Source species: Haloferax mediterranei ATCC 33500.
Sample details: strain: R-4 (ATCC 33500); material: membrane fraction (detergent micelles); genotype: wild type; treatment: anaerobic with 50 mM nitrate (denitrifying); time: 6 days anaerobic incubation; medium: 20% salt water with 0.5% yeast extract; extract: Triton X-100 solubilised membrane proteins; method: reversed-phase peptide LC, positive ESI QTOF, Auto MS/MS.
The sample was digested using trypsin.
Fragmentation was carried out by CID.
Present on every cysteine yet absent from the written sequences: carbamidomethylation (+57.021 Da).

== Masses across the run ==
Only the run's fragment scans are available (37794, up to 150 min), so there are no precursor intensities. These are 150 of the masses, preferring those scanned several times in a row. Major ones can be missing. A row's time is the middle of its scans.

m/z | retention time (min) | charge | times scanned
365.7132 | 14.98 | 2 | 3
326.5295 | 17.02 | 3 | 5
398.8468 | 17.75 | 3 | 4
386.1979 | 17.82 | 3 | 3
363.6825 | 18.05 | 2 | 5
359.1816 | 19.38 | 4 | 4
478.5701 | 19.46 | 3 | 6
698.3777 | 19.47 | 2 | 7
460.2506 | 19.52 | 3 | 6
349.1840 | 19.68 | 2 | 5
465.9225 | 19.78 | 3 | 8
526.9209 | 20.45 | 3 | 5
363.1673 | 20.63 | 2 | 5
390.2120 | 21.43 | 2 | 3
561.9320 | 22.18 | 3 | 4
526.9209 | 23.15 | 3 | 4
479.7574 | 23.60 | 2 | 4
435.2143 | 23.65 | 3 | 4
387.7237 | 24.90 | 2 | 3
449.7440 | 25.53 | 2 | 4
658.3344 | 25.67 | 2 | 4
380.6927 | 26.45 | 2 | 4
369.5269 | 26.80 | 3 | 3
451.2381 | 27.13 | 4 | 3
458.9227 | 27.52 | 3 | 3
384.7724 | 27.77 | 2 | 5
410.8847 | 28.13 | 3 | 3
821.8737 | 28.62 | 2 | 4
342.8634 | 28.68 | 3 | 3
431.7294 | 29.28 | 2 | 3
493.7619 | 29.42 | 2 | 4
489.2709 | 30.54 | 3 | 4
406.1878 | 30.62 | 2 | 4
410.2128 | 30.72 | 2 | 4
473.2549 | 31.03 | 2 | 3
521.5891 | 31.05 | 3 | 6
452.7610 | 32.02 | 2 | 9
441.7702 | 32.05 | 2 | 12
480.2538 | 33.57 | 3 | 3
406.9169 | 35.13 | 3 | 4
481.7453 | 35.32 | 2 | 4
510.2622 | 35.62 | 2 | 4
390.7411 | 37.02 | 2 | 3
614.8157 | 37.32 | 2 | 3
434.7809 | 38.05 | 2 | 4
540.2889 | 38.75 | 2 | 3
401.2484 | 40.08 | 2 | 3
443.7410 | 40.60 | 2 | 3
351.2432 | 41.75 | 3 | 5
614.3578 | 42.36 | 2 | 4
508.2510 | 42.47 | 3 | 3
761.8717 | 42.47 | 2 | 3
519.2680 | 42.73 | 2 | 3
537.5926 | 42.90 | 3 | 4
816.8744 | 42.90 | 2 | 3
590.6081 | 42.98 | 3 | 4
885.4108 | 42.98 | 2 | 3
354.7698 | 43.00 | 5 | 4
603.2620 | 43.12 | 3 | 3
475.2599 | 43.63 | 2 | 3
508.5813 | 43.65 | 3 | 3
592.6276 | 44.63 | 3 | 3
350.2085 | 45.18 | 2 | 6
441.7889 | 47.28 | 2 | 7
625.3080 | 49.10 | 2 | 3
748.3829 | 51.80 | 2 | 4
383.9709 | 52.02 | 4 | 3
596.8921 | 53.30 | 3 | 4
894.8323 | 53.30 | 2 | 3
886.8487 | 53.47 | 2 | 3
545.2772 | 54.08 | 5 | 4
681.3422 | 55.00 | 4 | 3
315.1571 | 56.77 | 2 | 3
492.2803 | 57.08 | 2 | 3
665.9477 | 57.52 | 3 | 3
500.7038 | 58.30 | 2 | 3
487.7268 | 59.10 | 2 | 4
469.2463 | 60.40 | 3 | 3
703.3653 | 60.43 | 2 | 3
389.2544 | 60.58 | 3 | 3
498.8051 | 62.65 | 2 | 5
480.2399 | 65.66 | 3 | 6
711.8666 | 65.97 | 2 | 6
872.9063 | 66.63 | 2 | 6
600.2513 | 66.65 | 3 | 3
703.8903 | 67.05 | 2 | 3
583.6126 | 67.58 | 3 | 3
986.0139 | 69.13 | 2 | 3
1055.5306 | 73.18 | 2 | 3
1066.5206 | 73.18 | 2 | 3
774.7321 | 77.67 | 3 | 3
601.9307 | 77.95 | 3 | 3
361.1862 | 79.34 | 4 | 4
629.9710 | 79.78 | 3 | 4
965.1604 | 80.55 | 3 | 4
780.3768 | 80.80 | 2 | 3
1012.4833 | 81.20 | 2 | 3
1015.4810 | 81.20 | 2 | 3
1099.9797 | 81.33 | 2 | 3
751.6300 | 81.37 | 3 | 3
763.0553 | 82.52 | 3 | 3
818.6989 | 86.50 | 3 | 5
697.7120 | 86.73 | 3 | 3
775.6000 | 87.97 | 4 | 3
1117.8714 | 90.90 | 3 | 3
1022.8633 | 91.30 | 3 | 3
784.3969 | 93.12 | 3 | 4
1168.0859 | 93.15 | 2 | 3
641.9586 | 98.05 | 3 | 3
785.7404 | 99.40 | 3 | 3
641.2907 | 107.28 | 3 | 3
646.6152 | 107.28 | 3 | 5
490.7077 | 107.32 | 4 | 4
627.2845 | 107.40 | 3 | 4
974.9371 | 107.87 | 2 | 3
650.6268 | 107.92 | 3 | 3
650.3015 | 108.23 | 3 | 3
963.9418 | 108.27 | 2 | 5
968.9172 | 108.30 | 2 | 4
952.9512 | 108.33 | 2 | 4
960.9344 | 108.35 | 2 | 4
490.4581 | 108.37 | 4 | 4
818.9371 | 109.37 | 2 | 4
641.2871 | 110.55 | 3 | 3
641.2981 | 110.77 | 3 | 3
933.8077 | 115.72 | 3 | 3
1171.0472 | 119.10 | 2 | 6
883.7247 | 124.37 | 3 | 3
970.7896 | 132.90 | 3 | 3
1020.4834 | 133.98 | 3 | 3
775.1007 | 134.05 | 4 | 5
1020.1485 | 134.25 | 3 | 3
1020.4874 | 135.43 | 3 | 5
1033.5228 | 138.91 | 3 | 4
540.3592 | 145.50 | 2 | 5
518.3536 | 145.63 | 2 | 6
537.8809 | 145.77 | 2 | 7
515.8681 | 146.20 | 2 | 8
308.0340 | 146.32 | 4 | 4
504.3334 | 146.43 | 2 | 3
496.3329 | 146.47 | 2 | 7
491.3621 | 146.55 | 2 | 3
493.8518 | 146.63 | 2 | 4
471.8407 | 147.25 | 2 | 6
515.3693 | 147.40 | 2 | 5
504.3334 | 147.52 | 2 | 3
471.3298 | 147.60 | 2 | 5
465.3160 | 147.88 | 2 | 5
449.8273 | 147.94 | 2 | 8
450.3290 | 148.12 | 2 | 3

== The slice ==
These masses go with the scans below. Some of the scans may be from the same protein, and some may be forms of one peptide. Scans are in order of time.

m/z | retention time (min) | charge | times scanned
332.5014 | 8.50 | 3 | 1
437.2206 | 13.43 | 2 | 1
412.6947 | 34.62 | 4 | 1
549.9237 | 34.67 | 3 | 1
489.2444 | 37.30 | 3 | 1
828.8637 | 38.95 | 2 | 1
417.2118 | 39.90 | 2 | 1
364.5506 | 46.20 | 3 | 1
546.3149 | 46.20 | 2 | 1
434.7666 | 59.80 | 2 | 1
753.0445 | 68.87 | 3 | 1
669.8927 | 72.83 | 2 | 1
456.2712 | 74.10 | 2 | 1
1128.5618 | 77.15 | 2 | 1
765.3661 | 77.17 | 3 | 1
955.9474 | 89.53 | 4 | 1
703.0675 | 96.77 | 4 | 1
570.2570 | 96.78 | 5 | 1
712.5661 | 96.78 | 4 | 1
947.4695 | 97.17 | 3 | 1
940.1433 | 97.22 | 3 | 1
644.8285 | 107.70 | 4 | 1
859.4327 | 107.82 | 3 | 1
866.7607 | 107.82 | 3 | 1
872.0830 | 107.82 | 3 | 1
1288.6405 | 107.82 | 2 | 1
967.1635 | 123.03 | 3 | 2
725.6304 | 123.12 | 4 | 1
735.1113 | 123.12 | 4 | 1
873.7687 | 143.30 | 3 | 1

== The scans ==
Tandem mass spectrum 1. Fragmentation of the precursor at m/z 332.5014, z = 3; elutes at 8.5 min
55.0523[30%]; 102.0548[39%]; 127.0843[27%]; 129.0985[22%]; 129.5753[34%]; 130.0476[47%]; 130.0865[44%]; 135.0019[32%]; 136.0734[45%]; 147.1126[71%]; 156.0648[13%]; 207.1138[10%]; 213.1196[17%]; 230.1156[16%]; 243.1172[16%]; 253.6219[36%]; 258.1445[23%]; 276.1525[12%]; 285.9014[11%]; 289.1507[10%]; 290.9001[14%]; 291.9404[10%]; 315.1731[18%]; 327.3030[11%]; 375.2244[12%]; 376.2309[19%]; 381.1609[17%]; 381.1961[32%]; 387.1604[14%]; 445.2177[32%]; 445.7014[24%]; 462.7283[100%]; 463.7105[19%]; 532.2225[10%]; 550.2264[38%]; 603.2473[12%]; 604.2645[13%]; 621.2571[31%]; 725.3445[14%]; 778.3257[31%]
Putative peptide: AYRDDVEK (prob. 99%)
From: Sulfurtransferase (C439_10270, M0J1Z1)
Interpreted peaks: 102.0548 = E immonium; 129.5753 = y2-H2O++; 130.0865 = y1-NH3+; 136.0734 = Y immonium; 147.1126 = y1+; 207.1138 = a2+; 253.6219 = b4++; 258.1445 = y2-H2O+; 276.1525 = y2+; 375.2244 = y3+; 381.1961 = y6++; 387.1604 = internal RDD; 462.7283 = y7++; 550.2264 = internal YRDD; 603.2473 = b5-H2O+; 621.2571 = b5+

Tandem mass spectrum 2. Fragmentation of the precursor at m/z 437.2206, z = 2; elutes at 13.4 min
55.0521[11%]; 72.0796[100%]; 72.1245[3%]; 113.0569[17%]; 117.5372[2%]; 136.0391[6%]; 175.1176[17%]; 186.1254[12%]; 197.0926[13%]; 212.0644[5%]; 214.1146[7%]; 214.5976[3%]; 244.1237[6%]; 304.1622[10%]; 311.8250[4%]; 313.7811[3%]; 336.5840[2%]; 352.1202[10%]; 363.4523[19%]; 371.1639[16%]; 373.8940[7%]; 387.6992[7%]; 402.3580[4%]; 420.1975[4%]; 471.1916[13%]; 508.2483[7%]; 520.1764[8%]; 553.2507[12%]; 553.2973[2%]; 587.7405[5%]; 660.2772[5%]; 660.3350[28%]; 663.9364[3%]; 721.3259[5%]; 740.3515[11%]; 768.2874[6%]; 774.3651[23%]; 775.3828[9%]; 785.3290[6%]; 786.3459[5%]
Putative peptide: VNNELER (prob. 90%)
From: Glutamate dehydrogenase (gdhA1, I3R4R5)
Interpreted peaks: 72.0796 = V immonium; 175.1176 = y1+; 186.1254 = a2+; 197.0926 = b2-NH3+; 214.1146 = b2+; 304.1622 = y2+; 553.2507 = b5-NH3+; 660.3350 = y5+; 774.3651 = y6+

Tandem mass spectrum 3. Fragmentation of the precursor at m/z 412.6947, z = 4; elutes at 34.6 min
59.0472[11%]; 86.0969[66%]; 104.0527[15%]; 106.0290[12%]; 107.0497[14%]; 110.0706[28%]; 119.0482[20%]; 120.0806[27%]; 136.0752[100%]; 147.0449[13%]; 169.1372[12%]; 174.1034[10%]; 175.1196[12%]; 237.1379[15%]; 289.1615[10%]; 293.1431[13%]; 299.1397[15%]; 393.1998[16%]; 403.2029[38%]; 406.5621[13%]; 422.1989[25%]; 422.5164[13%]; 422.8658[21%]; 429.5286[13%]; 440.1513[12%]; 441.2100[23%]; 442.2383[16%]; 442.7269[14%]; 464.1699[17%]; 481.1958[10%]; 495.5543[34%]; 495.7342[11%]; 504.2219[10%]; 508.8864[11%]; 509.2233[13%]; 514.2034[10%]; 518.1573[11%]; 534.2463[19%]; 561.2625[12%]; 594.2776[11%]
Putative peptide: YYGHEDVHLMNGGR (prob. 90%)
From: Sulfurtransferase (C439_10270, M0J1Z1)
Interpreted peaks: 86.0969 = L/I immonium; 104.0527 = M immonium; 110.0706 = H immonium; 136.0752 = Y immonium; 175.1196 = y1+; 289.1615 = y3+; 299.1397 = a2+; 403.2029 = y4+; 422.1989 = y11+++; 441.2100 = y12+++; 442.2383 = y8++; 495.5543 = y13+++; 534.2463 = y5+

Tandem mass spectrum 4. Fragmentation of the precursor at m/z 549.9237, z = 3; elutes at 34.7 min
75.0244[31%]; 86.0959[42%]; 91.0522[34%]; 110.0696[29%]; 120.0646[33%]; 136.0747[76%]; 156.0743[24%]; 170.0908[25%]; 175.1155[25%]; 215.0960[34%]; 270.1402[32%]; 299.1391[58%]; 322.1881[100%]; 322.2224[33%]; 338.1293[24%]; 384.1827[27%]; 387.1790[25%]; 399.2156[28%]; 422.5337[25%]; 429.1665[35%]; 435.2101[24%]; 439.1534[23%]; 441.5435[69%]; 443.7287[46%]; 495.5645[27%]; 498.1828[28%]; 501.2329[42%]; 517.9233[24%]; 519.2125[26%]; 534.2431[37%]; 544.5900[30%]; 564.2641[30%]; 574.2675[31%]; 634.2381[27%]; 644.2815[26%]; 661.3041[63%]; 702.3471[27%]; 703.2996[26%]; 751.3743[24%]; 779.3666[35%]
The same neutral mass as scan 3, at another charge and at about the same time. The peaks in common include that scan's y1+, y5+ and y13+++.
Putative peptide: YYGHEDVHLMNGGR (prob. 90%)
From: Sulfurtransferase (C439_10270, M0J1Z1)
Interpreted peaks: 86.0959 = L/I immonium; 110.0696 = H immonium; 136.0747 = Y immonium; 175.1155 = y1+; 299.1391 = a2+; 384.1827 = y7-NH3++; 495.5645 = y13+++; 534.2431 = y5+; 564.2641 = y10++; 661.3041 = y12++

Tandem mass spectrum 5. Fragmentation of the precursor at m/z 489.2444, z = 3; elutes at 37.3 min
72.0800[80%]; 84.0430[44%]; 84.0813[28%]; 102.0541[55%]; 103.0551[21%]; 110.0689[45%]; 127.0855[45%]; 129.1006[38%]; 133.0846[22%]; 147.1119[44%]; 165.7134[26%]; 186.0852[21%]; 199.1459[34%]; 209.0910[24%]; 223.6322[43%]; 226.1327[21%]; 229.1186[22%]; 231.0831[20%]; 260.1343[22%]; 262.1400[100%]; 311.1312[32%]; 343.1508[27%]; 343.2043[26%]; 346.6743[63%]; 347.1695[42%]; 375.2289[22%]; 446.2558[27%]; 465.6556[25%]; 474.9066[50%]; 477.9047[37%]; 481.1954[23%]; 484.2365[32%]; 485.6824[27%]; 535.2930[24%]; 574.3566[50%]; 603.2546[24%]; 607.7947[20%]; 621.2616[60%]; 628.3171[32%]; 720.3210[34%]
Putative peptide: AYRDDVEK[Carbamyl]AIDK (prob. 85%) or anything else (prob. 15%)
From: Sulfurtransferase (C439_10270, M0J1Z1)
Interpreted peaks: 72.0800 = V immonium; 84.0430 = E-H2O immonium; 84.0813 = K-NH3 immonium; 102.0541 = E immonium; 129.1006 = y1-H2O+; 147.1119 = y1+; 223.6322 = y4++; 262.1400 = y2+; 311.1312 = b5++; 375.2289 = y3+; 446.2558 = y4+; 603.2546 = b5-H2O+; 607.7947 = y10-NH3++; 621.2616 = b5+; 720.3210 = b6+

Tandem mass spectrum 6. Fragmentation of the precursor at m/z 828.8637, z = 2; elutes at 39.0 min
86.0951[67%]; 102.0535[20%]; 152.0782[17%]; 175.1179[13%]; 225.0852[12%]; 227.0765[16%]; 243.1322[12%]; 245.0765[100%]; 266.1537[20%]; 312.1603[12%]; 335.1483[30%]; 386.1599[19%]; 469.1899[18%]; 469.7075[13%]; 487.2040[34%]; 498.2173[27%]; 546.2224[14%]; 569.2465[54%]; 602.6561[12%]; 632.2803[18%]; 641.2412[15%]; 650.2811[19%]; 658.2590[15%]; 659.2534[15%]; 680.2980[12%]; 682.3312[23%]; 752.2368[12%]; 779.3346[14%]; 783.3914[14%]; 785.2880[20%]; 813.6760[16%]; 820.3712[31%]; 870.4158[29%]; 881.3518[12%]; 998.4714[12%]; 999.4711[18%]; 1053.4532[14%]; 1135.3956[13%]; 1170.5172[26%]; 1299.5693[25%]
Putative peptide: EDIEGDQSTIAYCR (prob. 99%)
From: Sulfurtransferase (C439_10270, M0J1Z1)
Interpreted peaks: 86.0951 = L/I immonium; 102.0535 = a1+; 175.1179 = y1+; 243.1322 = internal IE; 245.0765 = b2+; 335.1483 = y2+; 469.1899 = b4-H2O+; 487.2040 = b4+; 498.2173 = y3+; 569.2465 = y4+; 641.2412 = b6-H2O+; 650.2811 = y11++; 659.2534 = b6+; 682.3312 = y5+; 783.3914 = y6+; 870.4158 = y7+; 998.4714 = y8+; 1170.5172 = y10+; 1299.5693 = y11+

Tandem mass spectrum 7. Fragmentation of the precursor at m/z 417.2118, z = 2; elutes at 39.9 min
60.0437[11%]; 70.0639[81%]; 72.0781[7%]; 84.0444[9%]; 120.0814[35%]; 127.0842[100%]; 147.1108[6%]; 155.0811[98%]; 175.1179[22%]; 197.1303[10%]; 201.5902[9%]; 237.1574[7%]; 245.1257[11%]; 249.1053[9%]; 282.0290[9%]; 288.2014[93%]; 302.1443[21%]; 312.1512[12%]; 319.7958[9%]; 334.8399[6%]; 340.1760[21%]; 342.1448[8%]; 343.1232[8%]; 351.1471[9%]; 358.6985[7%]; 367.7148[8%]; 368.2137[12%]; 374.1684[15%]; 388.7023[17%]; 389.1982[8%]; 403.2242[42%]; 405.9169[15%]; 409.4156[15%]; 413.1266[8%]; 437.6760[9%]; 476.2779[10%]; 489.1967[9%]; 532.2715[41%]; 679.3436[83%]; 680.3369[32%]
Putative peptide: GPFEDIR (prob. 99%)
From: Sulfurtransferase (C439_10270, M0J1Z1)
Interpreted peaks: 70.0639 = P immonium; 84.0444 = E-H2O immonium; 120.0814 = F immonium; 127.0842 = a2+; 155.0811 = b2+; 175.1179 = y1+; 245.1257 = internal PF; 288.2014 = y2+; 302.1443 = b3+; 340.1760 = y5++; 374.1684 = internal PFE; 388.7023 = y6++; 403.2242 = y3+; 489.1967 = internal PFED; 532.2715 = y4+; 679.3436 = y5+

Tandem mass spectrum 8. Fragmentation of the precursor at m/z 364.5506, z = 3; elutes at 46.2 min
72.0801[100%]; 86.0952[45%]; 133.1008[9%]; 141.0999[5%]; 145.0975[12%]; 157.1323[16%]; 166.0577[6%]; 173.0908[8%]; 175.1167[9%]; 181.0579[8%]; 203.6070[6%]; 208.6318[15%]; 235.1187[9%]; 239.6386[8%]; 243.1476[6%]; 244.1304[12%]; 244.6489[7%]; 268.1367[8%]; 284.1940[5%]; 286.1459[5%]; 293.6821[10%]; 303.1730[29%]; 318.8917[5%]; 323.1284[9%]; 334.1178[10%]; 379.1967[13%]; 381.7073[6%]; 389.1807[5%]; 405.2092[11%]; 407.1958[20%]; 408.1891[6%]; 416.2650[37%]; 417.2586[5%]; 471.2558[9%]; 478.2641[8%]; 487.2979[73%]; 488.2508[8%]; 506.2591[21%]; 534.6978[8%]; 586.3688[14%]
Putative peptide: TAAYVVAIQR (prob. 90%)
From: Glutamate dehydrogenase (gdhA1, I3R4R5)
Interpreted peaks: 72.0801 = V immonium; 86.0952 = L/I immonium; 145.0975 = a2+; 173.0908 = b2+; 175.1167 = y1+; 208.6318 = y3++; 244.1304 = b3+; 284.1940 = internal VAI; 286.1459 = y2-NH3+; 293.6821 = y5++; 303.1730 = y2+; 379.1967 = a4+; 389.1807 = b4-H2O+; 405.2092 = internal AAYV; 407.1958 = b4+; 416.2650 = y3+; 478.2641 = a5+; 487.2979 = y4+; 488.2508 = b5-H2O+; 506.2591 = b5+; 586.3688 = y5+

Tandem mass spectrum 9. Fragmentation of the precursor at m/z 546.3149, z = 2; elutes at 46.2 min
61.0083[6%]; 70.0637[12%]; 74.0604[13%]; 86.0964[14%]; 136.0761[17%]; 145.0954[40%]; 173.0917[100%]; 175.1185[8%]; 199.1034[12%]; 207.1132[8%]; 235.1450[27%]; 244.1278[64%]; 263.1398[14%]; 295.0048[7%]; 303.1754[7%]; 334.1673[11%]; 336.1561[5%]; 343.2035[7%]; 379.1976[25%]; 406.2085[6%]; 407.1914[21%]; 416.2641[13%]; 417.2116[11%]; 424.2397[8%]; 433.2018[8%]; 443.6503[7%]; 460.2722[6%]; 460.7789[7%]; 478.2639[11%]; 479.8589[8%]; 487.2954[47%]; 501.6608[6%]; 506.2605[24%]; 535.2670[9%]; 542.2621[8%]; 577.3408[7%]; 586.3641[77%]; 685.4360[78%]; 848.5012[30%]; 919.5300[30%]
The same neutral mass as scan 8, in a different charge state and at about the same time. Shared peaks include scan 8's b3+, b4+, b5+, y1+, y2+, y3+, y4+ and y5+.
Putative peptide: TAAYVVAIQR (prob. 99%)
From: Glutamate dehydrogenase (gdhA1, I3R4R5)
Interpreted peaks: 74.0604 = a1+; 86.0964 = L/I immonium; 136.0761 = Y immonium; 145.0954 = a2+; 173.0917 = b2+; 175.1185 = y1+; 235.1450 = internal YV-CO; 244.1278 = b3+; 263.1398 = internal YV; 303.1754 = y2+; 379.1976 = a4+; 407.1914 = b4+; 416.2641 = y3+; 460.2722 = y8++; 478.2639 = a5+; 487.2954 = y4+; 506.2605 = b5+; 586.3641 = y5+; 685.4360 = y6+; 848.5012 = y7+; 919.5300 = y8+

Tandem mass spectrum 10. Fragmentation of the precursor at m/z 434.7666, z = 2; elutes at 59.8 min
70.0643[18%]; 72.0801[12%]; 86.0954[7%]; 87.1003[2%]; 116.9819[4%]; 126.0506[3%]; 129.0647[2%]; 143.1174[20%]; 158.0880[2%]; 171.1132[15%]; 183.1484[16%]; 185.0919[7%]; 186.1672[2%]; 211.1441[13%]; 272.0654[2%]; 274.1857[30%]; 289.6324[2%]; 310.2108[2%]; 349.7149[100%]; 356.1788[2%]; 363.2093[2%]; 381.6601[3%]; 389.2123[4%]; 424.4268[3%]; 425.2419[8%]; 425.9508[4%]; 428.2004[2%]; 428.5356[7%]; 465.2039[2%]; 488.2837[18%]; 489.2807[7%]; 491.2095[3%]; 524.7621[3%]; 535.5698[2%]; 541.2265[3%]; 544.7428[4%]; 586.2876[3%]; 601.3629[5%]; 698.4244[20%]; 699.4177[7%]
Putative peptide: GLPLVDVR (prob. 99%)
From: Sulfurtransferase (C439_10270, M0J1Z1)
Interpreted peaks: 70.0643 = P immonium; 72.0801 = V immonium; 86.0954 = L/I immonium; 143.1174 = a2+; 171.1132 = b2+; 183.1484 = internal LP-CO; 211.1441 = internal LP; 274.1857 = y2+; 310.2108 = internal PLV; 349.7149 = y6++; 389.2123 = y3+; 425.2419 = internal PLVD; 488.2837 = y4+; 601.3629 = y5+; 698.4244 = y6+

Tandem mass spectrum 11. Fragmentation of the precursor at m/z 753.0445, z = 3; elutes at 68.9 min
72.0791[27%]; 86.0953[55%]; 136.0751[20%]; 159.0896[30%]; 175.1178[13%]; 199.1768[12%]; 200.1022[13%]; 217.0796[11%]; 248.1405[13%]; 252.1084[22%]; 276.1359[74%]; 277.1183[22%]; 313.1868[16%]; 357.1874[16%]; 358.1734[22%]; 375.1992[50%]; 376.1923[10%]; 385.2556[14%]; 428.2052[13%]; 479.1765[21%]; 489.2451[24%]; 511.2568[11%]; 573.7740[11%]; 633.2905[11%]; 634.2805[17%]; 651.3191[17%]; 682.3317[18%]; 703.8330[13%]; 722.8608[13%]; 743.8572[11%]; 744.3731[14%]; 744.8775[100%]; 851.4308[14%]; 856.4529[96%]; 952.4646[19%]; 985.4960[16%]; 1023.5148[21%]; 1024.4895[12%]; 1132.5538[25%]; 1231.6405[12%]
Putative peptide: GGHVPGASNISWAATVNADGTFK (prob. 60%) or anything else (prob. 40%)
From: Sulfurtransferase (C439_10270, M0J1Z1), if the peptide is right
Interpreted peaks: 72.0791 = V immonium; 86.0953 = L/I immonium; 159.0896 = W immonium; 252.1084 = b3+; 489.2451 = b11++; 573.7740 = b12-NH3++; 703.8330 = b15++; 744.3731 = b16-H2O++; 744.8775 = b16-NH3++; 851.4308 = y8+; 952.4646 = y9+; 1023.5148 = y10+

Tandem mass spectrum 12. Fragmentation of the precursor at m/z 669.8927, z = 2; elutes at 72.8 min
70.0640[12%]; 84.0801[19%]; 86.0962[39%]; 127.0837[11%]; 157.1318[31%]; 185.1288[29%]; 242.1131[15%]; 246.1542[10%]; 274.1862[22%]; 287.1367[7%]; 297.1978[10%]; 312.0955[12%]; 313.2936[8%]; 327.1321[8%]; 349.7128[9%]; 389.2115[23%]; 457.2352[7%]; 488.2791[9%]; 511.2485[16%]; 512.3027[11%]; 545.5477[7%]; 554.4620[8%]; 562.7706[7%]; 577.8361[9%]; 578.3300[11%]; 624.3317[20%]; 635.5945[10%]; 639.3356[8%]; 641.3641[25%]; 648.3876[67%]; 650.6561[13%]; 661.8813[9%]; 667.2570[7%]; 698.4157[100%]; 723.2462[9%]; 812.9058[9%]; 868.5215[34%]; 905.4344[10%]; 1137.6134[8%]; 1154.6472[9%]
Against scan 10, the neutral mass is about 470.25 Da heavier. Shared peaks include that scan's y2+, y3+, y4+, y6+ and y6++. Moved by the same mass: that scan's b2+ to 641.3641 (b6+ here).
Putative peptide: AIDK[Carbamyl]GLPLVDVR (prob. 90%)
From: Sulfurtransferase (C439_10270, M0J1Z1)
Interpreted peaks: 70.0640 = P immonium; 86.0962 = L/I immonium; 157.1318 = a2+; 185.1288 = b2+; 274.1862 = y2+; 349.7128 = y6++; 389.2115 = y3+; 457.2352 = internal IDK[Carbamyl]G; 488.2791 = y4+; 511.2485 = b5-NH3+; 577.8361 = y10++; 624.3317 = b6-NH3+; 641.3641 = b6+; 698.4157 = y6+; 868.5215 = y8+; 1137.6134 = y10-NH3+; 1154.6472 = y10+

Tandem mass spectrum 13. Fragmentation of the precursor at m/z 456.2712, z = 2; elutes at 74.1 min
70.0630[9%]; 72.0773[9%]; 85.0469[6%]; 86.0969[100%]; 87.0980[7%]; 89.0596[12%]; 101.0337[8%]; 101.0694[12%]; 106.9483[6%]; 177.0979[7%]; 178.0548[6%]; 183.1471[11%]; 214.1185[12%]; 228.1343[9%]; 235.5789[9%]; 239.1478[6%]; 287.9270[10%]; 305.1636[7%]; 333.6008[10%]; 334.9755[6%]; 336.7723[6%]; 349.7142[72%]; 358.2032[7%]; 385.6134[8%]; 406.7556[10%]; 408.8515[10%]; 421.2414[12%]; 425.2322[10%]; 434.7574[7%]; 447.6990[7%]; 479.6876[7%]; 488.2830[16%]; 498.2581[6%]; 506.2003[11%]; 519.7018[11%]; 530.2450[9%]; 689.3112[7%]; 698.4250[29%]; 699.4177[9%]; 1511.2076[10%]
Putative peptide: no reliable match

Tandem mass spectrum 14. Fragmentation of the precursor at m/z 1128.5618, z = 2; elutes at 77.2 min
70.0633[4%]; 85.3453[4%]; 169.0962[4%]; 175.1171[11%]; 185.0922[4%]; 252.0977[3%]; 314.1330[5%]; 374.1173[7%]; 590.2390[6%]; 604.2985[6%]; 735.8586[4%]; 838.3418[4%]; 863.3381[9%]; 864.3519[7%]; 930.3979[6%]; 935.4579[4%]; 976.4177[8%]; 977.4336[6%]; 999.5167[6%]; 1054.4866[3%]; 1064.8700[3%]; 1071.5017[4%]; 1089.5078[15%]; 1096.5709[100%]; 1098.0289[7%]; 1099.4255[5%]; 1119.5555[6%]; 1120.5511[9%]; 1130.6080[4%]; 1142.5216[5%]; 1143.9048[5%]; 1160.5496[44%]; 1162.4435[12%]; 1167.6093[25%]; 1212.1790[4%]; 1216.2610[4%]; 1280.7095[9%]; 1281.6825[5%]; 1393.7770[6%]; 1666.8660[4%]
Putative peptide: SPEEFSGEILAPPGLQETAQR (prob. 98%)
From: Sulfurtransferase (C439_10270, M0J1Z1)
Interpreted peaks: 70.0633 = P immonium; 169.0962 = internal AP; 175.1171 = y1+; 185.0922 = b2+; 314.1330 = b3+; 590.2390 = b5+; 604.2985 = y5+; 863.3381 = b8+; 976.4177 = b9+; 999.5167 = y9+; 1071.5017 = b10-H2O+; 1089.5078 = b10+; 1096.5709 = y10+; 1119.5555 = precursor-H2O++; 1142.5216 = b11-H2O+; 1160.5496 = b11+; 1167.6093 = y11+; 1280.7095 = y12+; 1393.7770 = y13+; 1666.8660 = y16+

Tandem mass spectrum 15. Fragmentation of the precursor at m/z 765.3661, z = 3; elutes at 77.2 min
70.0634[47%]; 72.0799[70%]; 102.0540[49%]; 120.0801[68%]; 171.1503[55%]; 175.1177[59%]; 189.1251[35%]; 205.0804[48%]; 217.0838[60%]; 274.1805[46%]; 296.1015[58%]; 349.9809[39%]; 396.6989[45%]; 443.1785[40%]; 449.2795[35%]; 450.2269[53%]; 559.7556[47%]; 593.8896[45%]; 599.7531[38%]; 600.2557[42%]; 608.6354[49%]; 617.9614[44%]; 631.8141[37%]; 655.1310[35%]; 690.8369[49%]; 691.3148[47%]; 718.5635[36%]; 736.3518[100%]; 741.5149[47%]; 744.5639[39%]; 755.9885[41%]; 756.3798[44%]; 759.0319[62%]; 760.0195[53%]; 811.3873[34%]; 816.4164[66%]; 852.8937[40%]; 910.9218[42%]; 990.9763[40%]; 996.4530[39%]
Putative peptide: no peptide assigned

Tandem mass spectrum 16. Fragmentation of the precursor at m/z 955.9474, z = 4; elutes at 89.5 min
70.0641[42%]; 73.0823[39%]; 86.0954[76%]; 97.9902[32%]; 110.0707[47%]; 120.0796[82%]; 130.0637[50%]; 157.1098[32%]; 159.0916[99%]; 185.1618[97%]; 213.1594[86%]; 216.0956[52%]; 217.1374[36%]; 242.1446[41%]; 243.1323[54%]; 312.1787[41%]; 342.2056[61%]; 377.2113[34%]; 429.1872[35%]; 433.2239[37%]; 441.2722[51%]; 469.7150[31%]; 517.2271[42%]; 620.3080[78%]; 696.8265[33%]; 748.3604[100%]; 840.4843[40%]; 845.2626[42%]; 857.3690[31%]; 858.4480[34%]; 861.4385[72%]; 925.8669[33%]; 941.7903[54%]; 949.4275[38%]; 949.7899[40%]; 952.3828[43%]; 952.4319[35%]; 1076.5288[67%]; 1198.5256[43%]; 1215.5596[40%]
Putative peptide: LVEVDVDTEAYDESHAPGAIGFNWESQLQDQTTR (prob. 90%)
From: Sulfurtransferase (C439_10270, M0J1Z1)
Interpreted peaks: 70.0641 = P immonium; 86.0954 = L/I immonium; 110.0707 = H immonium; 120.0796 = F immonium; 157.1098 = y1-H2O+; 159.0916 = W immonium; 185.1618 = a2+; 213.1594 = b2+; 342.2056 = b3+; 377.2113 = y3+; 441.2722 = b4+; 620.3080 = y5+; 748.3604 = y6+; 861.4385 = y7+; 1076.5288 = y9+; 1215.5596 = b23++

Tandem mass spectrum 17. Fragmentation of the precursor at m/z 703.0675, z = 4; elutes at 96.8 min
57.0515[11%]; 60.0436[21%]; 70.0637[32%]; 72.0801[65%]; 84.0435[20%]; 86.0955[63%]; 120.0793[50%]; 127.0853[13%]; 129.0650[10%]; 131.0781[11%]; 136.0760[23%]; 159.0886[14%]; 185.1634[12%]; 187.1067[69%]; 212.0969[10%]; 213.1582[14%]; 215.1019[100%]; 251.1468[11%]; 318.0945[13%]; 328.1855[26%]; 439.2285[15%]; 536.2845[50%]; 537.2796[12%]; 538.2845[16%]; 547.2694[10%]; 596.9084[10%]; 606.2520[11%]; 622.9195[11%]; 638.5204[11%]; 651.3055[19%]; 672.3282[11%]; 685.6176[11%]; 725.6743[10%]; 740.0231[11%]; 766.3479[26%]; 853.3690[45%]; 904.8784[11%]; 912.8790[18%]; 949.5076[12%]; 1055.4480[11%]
Putative peptide: DVLVSADWVESHLDDFQSDDPTYR (prob. 90%)
From: Sulfurtransferase (C439_10270, M0J1Z1)
Interpreted peaks: 60.0436 = S immonium; 70.0637 = P immonium; 72.0801 = V immonium; 84.0435 = E-H2O immonium; 86.0955 = L/I immonium; 120.0793 = F immonium; 136.0760 = Y immonium; 185.1634 = internal VL-CO; 187.1067 = a2+; 213.1582 = internal VL; 215.1019 = b2+; 318.0945 = internal SDD; 328.1855 = b3+; 439.2285 = y3+; 536.2845 = y4+; 651.3055 = y5+; 766.3479 = y6+; 853.3690 = y7+; 912.8790 = y15++; 1055.4480 = y17++

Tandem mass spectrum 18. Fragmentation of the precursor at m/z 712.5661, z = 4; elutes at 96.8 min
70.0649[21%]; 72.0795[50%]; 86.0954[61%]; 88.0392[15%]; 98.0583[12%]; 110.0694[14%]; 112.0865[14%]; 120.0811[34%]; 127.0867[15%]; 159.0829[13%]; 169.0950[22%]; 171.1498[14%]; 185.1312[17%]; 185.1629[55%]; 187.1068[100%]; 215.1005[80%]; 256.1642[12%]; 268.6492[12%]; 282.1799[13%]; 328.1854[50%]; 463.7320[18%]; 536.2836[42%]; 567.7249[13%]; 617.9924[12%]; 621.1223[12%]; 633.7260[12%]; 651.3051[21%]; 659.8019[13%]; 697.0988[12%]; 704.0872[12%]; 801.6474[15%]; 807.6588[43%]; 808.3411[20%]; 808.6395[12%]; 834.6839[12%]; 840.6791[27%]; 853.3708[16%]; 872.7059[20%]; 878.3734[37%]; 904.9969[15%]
Putative peptide: DVLVSADWVESHLDDFQSDDPTYR + a potassium ion in place of a proton (+37.956 Da) (site open) (prob. 40%) or anything else (prob. 60%)
From: Sulfurtransferase (C439_10270, M0J1Z1), if the peptide is right
Interpreted peaks: 70.0649 = P immonium; 72.0795 = V immonium; 86.0954 = L/I immonium; 88.0392 = a1+; 110.0694 = H immonium; 112.0865 = R-NH3 immonium; 120.0811 = F immonium; 187.1068 = a2+; 215.1005 = b2+; 268.6492 = y4++; 328.1854 = b3+; 536.2836 = y4+; 651.3051 = y5+; 807.6588 = y20+++; 840.6791 = y21+++; 853.3708 = y7+; 878.3734 = y22+++

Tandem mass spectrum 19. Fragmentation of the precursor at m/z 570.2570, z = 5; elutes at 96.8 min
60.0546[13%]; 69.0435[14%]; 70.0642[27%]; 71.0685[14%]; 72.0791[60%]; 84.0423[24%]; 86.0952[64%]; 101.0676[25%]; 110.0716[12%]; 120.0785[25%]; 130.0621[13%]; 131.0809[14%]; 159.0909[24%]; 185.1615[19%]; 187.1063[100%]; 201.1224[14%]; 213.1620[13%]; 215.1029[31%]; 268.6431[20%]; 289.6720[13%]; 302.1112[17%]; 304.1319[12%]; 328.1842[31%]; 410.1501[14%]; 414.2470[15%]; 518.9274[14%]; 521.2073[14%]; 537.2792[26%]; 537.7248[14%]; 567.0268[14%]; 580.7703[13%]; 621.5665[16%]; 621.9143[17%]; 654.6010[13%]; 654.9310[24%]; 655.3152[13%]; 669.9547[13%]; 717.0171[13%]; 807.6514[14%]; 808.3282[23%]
Putative peptide: unassigned

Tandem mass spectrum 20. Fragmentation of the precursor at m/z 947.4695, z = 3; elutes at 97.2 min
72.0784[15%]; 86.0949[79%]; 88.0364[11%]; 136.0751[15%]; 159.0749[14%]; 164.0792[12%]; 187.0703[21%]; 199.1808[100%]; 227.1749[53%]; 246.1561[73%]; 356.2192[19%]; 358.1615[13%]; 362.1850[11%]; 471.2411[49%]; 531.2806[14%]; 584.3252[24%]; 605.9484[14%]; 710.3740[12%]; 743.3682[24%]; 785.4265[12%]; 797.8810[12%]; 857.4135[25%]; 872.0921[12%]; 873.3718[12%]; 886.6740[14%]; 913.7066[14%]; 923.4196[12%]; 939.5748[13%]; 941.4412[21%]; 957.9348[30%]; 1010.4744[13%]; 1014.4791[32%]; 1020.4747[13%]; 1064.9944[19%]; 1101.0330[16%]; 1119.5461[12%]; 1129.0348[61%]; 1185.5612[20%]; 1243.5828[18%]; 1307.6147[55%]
Putative peptide: LIEDLGATIVAVSDSSGAVYNPDGIDAR and a sodium ion in place of a proton (+21.982 Da), position not fixed by the fragments (prob. 40%) or anything else (prob. 60%)
From: Glutamate dehydrogenase (gdhA1, I3R4R5), if the peptide is right
Interpreted peaks: 72.0784 = V immonium; 86.0949 = L/I immonium; 136.0751 = Y immonium; 159.0749 = internal DA-CO; 187.0703 = internal DA; 199.1808 = a2+; 227.1749 = b2+; 246.1561 = y2+; 356.2192 = b3+; 358.1615 = internal IED; 471.2411 = b4+; 531.2806 = y5+; 584.3252 = b5+; 743.3682 = y7+; 857.4135 = y8+; 957.9348 = y19++; 1014.4791 = y20++; 1020.4747 = y9+; 1064.9944 = y21++; 1119.5461 = y10+; 1129.0348 = y23++; 1185.5612 = y24++; 1307.6147 = y26++

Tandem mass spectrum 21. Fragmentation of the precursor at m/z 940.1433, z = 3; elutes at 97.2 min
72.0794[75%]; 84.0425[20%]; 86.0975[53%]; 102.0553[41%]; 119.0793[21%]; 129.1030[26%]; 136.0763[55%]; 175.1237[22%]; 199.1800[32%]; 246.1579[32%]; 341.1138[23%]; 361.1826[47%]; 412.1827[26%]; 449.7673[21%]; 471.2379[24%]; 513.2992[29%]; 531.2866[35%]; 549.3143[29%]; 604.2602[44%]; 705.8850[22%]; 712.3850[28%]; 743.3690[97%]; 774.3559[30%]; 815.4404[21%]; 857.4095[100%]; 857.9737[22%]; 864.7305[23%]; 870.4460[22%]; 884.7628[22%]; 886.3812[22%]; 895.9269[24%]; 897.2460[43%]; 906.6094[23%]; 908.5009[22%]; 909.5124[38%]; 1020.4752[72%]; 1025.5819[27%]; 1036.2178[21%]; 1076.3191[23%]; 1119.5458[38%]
Putative peptide: LIEDLGATIVAVSDSSGAVYNPDGIDAR (prob. 90%)
From: Glutamate dehydrogenase (gdhA1, I3R4R5)
Interpreted peaks: 72.0794 = V immonium; 86.0975 = L/I immonium; 102.0553 = E immonium; 136.0763 = Y immonium; 199.1800 = a2+; 246.1579 = y2+; 361.1826 = y3+; 471.2379 = b4+; 531.2866 = y5+; 712.3850 = b7+; 743.3690 = y7+; 857.4095 = y8+; 908.5009 = b9-H2O+; 1020.4752 = y9+; 1025.5819 = b10+; 1119.5458 = y10+

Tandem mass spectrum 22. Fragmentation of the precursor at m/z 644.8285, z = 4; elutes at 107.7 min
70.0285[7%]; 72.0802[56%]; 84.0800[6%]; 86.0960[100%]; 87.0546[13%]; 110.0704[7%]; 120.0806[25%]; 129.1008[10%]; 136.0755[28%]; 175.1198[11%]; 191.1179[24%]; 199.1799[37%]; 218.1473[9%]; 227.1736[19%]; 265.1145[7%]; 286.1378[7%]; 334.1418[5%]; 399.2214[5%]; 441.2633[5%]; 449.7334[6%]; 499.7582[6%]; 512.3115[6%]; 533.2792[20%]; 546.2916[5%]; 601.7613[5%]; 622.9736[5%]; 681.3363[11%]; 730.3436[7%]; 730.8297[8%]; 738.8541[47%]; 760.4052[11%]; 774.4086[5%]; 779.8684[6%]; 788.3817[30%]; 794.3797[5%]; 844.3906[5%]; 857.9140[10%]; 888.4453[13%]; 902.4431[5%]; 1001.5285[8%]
Putative peptide: IIVDAFDNLVDAYETHNLPNFR (prob. 99%)
From: Glutamate dehydrogenase (gdhA1, I3R4R5)
Interpreted peaks: 72.0802 = V immonium; 86.0960 = L/I immonium; 87.0546 = N immonium; 110.0704 = H immonium; 120.0806 = F immonium; 136.0755 = Y immonium; 175.1198 = y1+; 199.1799 = a2+; 227.1736 = b2+; 286.1378 = internal VDA; 334.1418 = internal DAF; 399.2214 = internal IVDA; 441.2633 = b4+; 499.7582 = y8++; 512.3115 = b5+; 533.2792 = y4+; 681.3363 = y11++; 730.3436 = y12-NH3++; 738.8541 = y12++; 760.4052 = y6+; 774.4086 = b7+; 779.8684 = y13-NH3++; 788.3817 = y13++; 888.4453 = b8+; 1001.5285 = b9+

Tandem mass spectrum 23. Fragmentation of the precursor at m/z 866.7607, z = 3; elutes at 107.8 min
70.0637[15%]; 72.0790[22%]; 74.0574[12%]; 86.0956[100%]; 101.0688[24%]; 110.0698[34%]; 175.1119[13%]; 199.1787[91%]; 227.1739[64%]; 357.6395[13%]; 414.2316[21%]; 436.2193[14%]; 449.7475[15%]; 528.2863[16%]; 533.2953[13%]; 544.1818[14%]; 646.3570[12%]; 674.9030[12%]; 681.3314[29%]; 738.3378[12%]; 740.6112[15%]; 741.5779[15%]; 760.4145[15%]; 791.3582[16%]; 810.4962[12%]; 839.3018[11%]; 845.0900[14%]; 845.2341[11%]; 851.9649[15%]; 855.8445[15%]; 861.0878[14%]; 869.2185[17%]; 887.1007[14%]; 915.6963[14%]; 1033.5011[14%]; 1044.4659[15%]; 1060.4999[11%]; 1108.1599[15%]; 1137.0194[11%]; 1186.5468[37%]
Putative peptide: IIVDAFDNLVDAYETHNLPNFR and a sodium ion in place of a proton (+21.982 Da), position not fixed by the fragments (prob. 40%) or anything else (prob. 60%)
From: Glutamate dehydrogenase (gdhA1, I3R4R5), if the peptide is right
Interpreted peaks: 70.0637 = P immonium; 72.0790 = V immonium; 86.0956 = L/I immonium; 110.0698 = H immonium; 199.1787 = a2+; 227.1739 = b2+; 646.3570 = y5+; 681.3314 = y11++; 760.4145 = y6+; 861.0878 = precursor-NH3+++; 1033.5011 = b18++; 1137.0194 = y19++; 1186.5468 = y20++

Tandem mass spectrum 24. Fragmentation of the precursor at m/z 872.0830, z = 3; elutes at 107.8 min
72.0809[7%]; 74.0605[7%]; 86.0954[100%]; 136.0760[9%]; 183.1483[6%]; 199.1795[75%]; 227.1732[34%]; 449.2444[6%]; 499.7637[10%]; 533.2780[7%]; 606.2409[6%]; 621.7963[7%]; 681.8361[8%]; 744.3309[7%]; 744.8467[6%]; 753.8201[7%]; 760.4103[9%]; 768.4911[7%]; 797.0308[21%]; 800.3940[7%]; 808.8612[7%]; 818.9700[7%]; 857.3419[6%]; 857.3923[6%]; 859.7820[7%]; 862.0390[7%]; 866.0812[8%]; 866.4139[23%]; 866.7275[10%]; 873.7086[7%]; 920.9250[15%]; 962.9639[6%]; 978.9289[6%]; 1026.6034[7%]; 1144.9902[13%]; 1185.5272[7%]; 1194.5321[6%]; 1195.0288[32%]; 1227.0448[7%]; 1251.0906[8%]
Putative peptide: IIVDAFDNLVDAYETHNLPNFR and a calcium ion in place of two protons (+37.947 Da), position not fixed by the fragments (prob. 40%) or anything else (prob. 60%)
From: Glutamate dehydrogenase (gdhA1, I3R4R5), if the peptide is right
Interpreted peaks: 72.0809 = V immonium; 74.0605 = T immonium; 86.0954 = L/I immonium; 136.0760 = Y immonium; 199.1795 = a2+; 227.1732 = b2+; 449.2444 = y7++; 499.7637 = y8++; 533.2780 = y4+; 760.4103 = y6+; 866.0812 = precursor-H2O+++; 866.4139 = precursor-NH3+++; 920.9250 = y15++; 1144.9902 = y19++; 1185.5272 = y20-H2O++; 1194.5321 = y20++; 1251.0906 = y21++

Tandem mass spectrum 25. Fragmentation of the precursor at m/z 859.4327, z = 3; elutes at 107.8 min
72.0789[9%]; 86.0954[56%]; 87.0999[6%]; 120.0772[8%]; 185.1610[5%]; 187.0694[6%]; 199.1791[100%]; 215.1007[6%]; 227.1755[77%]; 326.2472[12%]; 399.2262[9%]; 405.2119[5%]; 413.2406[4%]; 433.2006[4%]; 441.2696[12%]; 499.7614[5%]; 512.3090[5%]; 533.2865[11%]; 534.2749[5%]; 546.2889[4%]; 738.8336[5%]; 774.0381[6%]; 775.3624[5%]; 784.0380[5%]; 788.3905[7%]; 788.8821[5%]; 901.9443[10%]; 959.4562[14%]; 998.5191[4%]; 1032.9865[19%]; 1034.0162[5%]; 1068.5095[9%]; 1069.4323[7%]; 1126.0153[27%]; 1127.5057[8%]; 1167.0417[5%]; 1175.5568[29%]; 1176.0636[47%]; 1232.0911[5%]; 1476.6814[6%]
Same neutral mass as scan 22, at another charge and at about the same time. Shared peaks include that scan's b2+, b4+, b5+, y4+, y8++ and y13++.
Putative peptide: IIVDAFDNLVDAYETHNLPNFR (prob. 99%)
From: Glutamate dehydrogenase (gdhA1, I3R4R5)
Interpreted peaks: 72.0789 = V immonium; 86.0954 = L/I immonium; 87.0999 = L/I immonium 13C; 187.0694 = internal DA; 199.1791 = a2+; 215.1007 = internal VD; 227.1755 = b2+; 326.2472 = b3+; 399.2262 = internal IVDA; 441.2696 = b4+; 499.7614 = y8++; 512.3090 = b5+; 533.2865 = y4+; 738.8336 = y12++; 784.0380 = y20+++; 788.3905 = y13++; 901.9443 = y15++; 959.4562 = y16++; 998.5191 = y8+; 1032.9865 = y17++; 1068.5095 = y18++; 1126.0153 = y19++; 1167.0417 = y20-NH3++; 1175.5568 = y20++; 1176.0636 = y20++ 13C; 1232.0911 = y21++; 1476.6814 = y12+

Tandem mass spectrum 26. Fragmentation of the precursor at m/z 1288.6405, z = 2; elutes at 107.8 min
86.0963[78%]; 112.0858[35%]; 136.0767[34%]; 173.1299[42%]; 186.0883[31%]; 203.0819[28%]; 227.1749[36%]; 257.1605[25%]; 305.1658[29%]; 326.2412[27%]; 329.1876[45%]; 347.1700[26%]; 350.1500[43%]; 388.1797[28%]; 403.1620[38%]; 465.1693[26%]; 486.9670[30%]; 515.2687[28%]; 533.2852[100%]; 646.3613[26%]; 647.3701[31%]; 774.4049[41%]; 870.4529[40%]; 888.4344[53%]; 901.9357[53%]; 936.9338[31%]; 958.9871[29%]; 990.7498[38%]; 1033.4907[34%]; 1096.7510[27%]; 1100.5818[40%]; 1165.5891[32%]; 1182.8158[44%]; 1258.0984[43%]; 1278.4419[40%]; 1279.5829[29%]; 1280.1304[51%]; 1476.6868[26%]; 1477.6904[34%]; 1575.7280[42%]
Same neutral mass as scan 25, in a different charge state and at about the same time. Recurring here: that scan's b2+, b3+, y4+, y12+ and y15++.
Putative peptide: IIVDAFDNLVDAYETHNLPNFR (prob. 90%)
From: Glutamate dehydrogenase (gdhA1, I3R4R5)
Interpreted peaks: 86.0963 = L/I immonium; 112.0858 = R-NH3 immonium; 136.0767 = Y immonium; 227.1749 = b2+; 305.1658 = y2-NH3+; 326.2412 = b3+; 515.2687 = y4-H2O+; 533.2852 = y4+; 646.3613 = y5+; 774.4049 = b7+; 870.4529 = b8-H2O+; 888.4344 = b8+; 901.9357 = y15++; 1100.5818 = b10+; 1280.1304 = precursor-NH3++; 1476.6868 = y12+; 1477.6904 = y12+ 13C; 1575.7280 = y13+

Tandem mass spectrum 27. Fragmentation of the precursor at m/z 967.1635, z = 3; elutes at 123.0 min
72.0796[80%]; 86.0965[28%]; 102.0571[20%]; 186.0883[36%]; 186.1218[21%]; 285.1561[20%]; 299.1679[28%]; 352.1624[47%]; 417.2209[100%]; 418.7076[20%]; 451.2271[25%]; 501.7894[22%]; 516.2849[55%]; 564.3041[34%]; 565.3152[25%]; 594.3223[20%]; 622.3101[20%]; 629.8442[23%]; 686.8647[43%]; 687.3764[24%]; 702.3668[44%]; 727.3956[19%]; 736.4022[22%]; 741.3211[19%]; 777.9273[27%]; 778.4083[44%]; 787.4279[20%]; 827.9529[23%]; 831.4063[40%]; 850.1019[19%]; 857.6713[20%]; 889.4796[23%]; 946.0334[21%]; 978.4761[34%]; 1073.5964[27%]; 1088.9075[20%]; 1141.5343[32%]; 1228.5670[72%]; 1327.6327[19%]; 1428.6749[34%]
Putative peptide: DVHVLPDILANAGGVTVSYFEWVQNR (prob. 99%)
From: Glutamate dehydrogenase (gdhA1, I3R4R5)
Interpreted peaks: 72.0796 = V immonium; 86.0965 = L/I immonium; 186.0883 = internal AN; 285.1561 = internal AGGV; 299.1679 = internal LAN; 352.1624 = b3+; 417.2209 = y3+; 451.2271 = b4+; 501.7894 = b9++; 516.2849 = y4+; 564.3041 = b5+; 594.3223 = b11++; 629.8442 = b12++; 686.8647 = b14++; 702.3668 = y5+; 727.3956 = b15-H2O++; 736.4022 = b15++; 777.9273 = b16-H2O++; 778.4083 = b16-NH3++; 827.9529 = b17-NH3++; 831.4063 = y6+; 889.4796 = b8+; 978.4761 = y7+; 1073.5964 = b10+; 1141.5343 = y8+; 1228.5670 = y9+; 1327.6327 = y10+; 1428.6749 = y11+

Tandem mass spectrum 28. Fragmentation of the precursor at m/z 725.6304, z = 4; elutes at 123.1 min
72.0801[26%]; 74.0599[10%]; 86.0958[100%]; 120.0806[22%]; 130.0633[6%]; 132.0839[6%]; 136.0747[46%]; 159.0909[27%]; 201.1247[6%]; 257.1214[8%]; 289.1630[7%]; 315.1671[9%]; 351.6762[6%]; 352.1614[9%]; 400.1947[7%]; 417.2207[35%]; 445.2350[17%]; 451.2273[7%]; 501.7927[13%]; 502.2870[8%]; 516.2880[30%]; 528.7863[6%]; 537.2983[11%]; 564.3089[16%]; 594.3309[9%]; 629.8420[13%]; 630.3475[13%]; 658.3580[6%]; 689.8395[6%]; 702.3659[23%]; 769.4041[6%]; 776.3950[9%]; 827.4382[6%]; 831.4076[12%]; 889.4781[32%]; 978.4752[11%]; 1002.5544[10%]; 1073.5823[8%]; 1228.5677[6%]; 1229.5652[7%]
Same neutral mass as scan 27, at another charge and at about the same time. Recurring here: that scan's b11++, b12++, y3+, y4+, y5+, y6+, y7+ and y9+.
Putative peptide: DVHVLPDILANAGGVTVSYFEWVQNR (prob. 99%)
From: Glutamate dehydrogenase (gdhA1, I3R4R5)
Interpreted peaks: 72.0801 = V immonium; 74.0599 = T immonium; 86.0958 = L/I immonium; 120.0806 = F immonium; 136.0747 = Y immonium; 159.0909 = W immonium; 201.1247 = internal VT; 257.1214 = internal ANA; 289.1630 = y2+; 315.1671 = internal GGVT; 352.1614 = b3+; 400.1947 = y3-NH3+; 417.2207 = y3+; 445.2350 = b8++; 451.2273 = b4+; 501.7927 = b9++; 516.2880 = y4+; 537.2983 = b10++; 564.3089 = b5+; 594.3309 = b11++; 629.8420 = b12++; 630.3475 = b12++ 13C; 658.3580 = b13++; 702.3659 = y5+; 776.3950 = b7+; 827.4382 = b17-H2O++; 831.4076 = y6+; 889.4781 = b8+; 978.4752 = y7+; 1002.5544 = b9+; 1073.5823 = b10+; 1228.5677 = y9+; 1229.5652 = y9+ 13C

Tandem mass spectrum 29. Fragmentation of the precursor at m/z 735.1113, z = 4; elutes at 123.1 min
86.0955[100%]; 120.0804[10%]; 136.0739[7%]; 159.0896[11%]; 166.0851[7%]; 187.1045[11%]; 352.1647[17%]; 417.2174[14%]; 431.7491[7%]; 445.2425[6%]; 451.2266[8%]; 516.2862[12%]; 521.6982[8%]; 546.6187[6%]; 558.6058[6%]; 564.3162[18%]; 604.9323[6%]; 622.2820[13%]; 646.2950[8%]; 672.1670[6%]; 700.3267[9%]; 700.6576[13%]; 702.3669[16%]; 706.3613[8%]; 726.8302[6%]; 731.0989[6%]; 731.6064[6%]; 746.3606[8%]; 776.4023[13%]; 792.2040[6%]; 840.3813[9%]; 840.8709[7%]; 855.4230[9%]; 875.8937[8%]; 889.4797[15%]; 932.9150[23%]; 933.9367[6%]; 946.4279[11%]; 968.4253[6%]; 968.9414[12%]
Putative peptide: DVHVLPDILANAGGVTVSYFEWVQNR with a calcium ion in place of two protons (+37.947 Da); the site is not settled (prob. 40%) or anything else (prob. 60%)
From: Glutamate dehydrogenase (gdhA1, I3R4R5), if the peptide is right
Interpreted peaks: 86.0955 = L/I immonium; 120.0804 = F immonium; 136.0739 = Y immonium; 159.0896 = W immonium; 187.1045 = a2+; 352.1647 = b3+; 417.2174 = y3+; 445.2425 = b8++; 451.2266 = b4+; 516.2862 = y4+; 564.3162 = b5+; 702.3669 = y5+; 776.4023 = b7+; 840.3813 = y14++; 875.8937 = y15++; 889.4797 = b8+; 932.9150 = y16++; 968.4253 = y17++

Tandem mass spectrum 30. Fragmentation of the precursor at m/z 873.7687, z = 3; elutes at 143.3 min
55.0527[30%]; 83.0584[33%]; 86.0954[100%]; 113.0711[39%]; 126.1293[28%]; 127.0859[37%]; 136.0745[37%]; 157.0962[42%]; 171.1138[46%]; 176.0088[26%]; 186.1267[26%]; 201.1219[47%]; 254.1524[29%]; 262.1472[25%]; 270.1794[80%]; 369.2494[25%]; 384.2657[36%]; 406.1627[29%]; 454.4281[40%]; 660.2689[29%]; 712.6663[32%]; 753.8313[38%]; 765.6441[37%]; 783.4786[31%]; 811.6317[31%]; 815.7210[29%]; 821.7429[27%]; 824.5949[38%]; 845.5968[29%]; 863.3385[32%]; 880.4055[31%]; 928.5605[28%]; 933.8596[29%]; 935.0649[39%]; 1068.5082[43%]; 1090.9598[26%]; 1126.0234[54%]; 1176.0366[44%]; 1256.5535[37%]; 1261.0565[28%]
Putative peptide: [Carbamyl]-IIVDAFDNLVDAYETHNLPNFR (prob. 40%) or anything else (prob. 60%)
From: Glutamate dehydrogenase (gdhA1, I3R4R5), if the peptide is right
Interpreted peaks: 86.0954 = L/I immonium; 136.0745 = Y immonium; 157.0962 = b1+; 270.1794 = b2+; 369.2494 = b3+; 1068.5082 = y18++; 1126.0234 = y19++

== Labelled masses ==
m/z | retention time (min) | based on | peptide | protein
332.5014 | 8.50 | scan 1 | AYRDDVEK | Sulfurtransferase (M0J1Z1)
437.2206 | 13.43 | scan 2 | VNNELER | gdhA1
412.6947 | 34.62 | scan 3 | YYGHEDVHLMNGGR | Sulfurtransferase (M0J1Z1)
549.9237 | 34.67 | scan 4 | YYGHEDVHLMNGGR | Sulfurtransferase (M0J1Z1)
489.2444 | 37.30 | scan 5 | AYRDDVEK[Carbamyl]AIDK | Sulfurtransferase (M0J1Z1)
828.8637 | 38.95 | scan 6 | EDIEGDQSTIAYCR | Sulfurtransferase (M0J1Z1)
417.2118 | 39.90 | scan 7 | GPFEDIR | Sulfurtransferase (M0J1Z1)
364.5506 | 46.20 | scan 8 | TAAYVVAIQR | gdhA1
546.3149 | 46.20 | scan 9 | TAAYVVAIQR | gdhA1
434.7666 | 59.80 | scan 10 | GLPLVDVR | Sulfurtransferase (M0J1Z1)
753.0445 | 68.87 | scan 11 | GGHVPGASNISWAATVNADGTFK (uncertain) | Sulfurtransferase (M0J1Z1), if the peptide is right
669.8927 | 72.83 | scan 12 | AIDK[Carbamyl]GLPLVDVR | Sulfurtransferase (M0J1Z1)
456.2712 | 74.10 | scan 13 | unassigned | -
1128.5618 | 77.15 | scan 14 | SPEEFSGEILAPPGLQETAQR | Sulfurtransferase (M0J1Z1)
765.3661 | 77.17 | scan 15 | unassigned | -
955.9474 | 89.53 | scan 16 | LVEVDVDTEAYDESHAPGAIGFNWESQLQDQTTR | Sulfurtransferase (M0J1Z1)
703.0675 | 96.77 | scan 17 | DVLVSADWVESHLDDFQSDDPTYR | Sulfurtransferase (M0J1Z1)
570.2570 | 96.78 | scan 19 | unassigned | -
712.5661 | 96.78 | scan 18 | DVLVSADWVESHLDDFQSDDPTYR + a potassium ion in place of a proton (+37.956 Da) (site open) (only a guess) | Sulfurtransferase (M0J1Z1), if the peptide is right
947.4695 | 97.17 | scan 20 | LIEDLGATIVAVSDSSGAVYNPDGIDAR + a sodium ion in place of a proton (+21.982 Da) (site open) (only a guess) | gdhA1, if the peptide is right
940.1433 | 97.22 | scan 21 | LIEDLGATIVAVSDSSGAVYNPDGIDAR | gdhA1
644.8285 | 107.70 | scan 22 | IIVDAFDNLVDAYETHNLPNFR | gdhA1
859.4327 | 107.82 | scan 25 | IIVDAFDNLVDAYETHNLPNFR | gdhA1
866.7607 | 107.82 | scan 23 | IIVDAFDNLVDAYETHNLPNFR plus a sodium ion in place of a proton (+21.982 Da), site not determined (only a guess) | gdhA1, if the peptide is right
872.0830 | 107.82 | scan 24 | IIVDAFDNLVDAYETHNLPNFR plus a calcium ion in place of two protons (+37.947 Da), site not determined (only a guess) | gdhA1, if the peptide is right
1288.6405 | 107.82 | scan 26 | IIVDAFDNLVDAYETHNLPNFR | gdhA1
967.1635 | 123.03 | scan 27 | DVHVLPDILANAGGVTVSYFEWVQNR | gdhA1
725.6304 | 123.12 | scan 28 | DVHVLPDILANAGGVTVSYFEWVQNR | gdhA1
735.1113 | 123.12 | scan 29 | DVHVLPDILANAGGVTVSYFEWVQNR with a calcium ion in place of two protons (+37.947 Da) (unlocalised) (only a guess) | gdhA1, if the peptide is right
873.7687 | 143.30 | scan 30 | [Carbamyl]-IIVDAFDNLVDAYETHNLPNFR (only a guess) | gdhA1, if the peptide is right

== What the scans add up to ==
- Scans 1, 3, 4, 5, 6, 7, 10, 12, 14, 16 and 17: 10 peptides of Sulfurtransferase (C439_10270, M0J1Z1). These scans cover residues 19-76, 119-132, 158-205 and 240-253 of its 296 residues. Scans 11 and 18 may belong here too.
- Scans 2, 8, 9, 21, 22, 25, 26, 27 and 28: 5 peptides of Glutamate dehydrogenase (gdhA1, I3R4R5). These scans cover residues 229-256, 332-357 and 367-405 of its 417 residues. Scans 20, 23, 24, 29 and 30 may belong here too.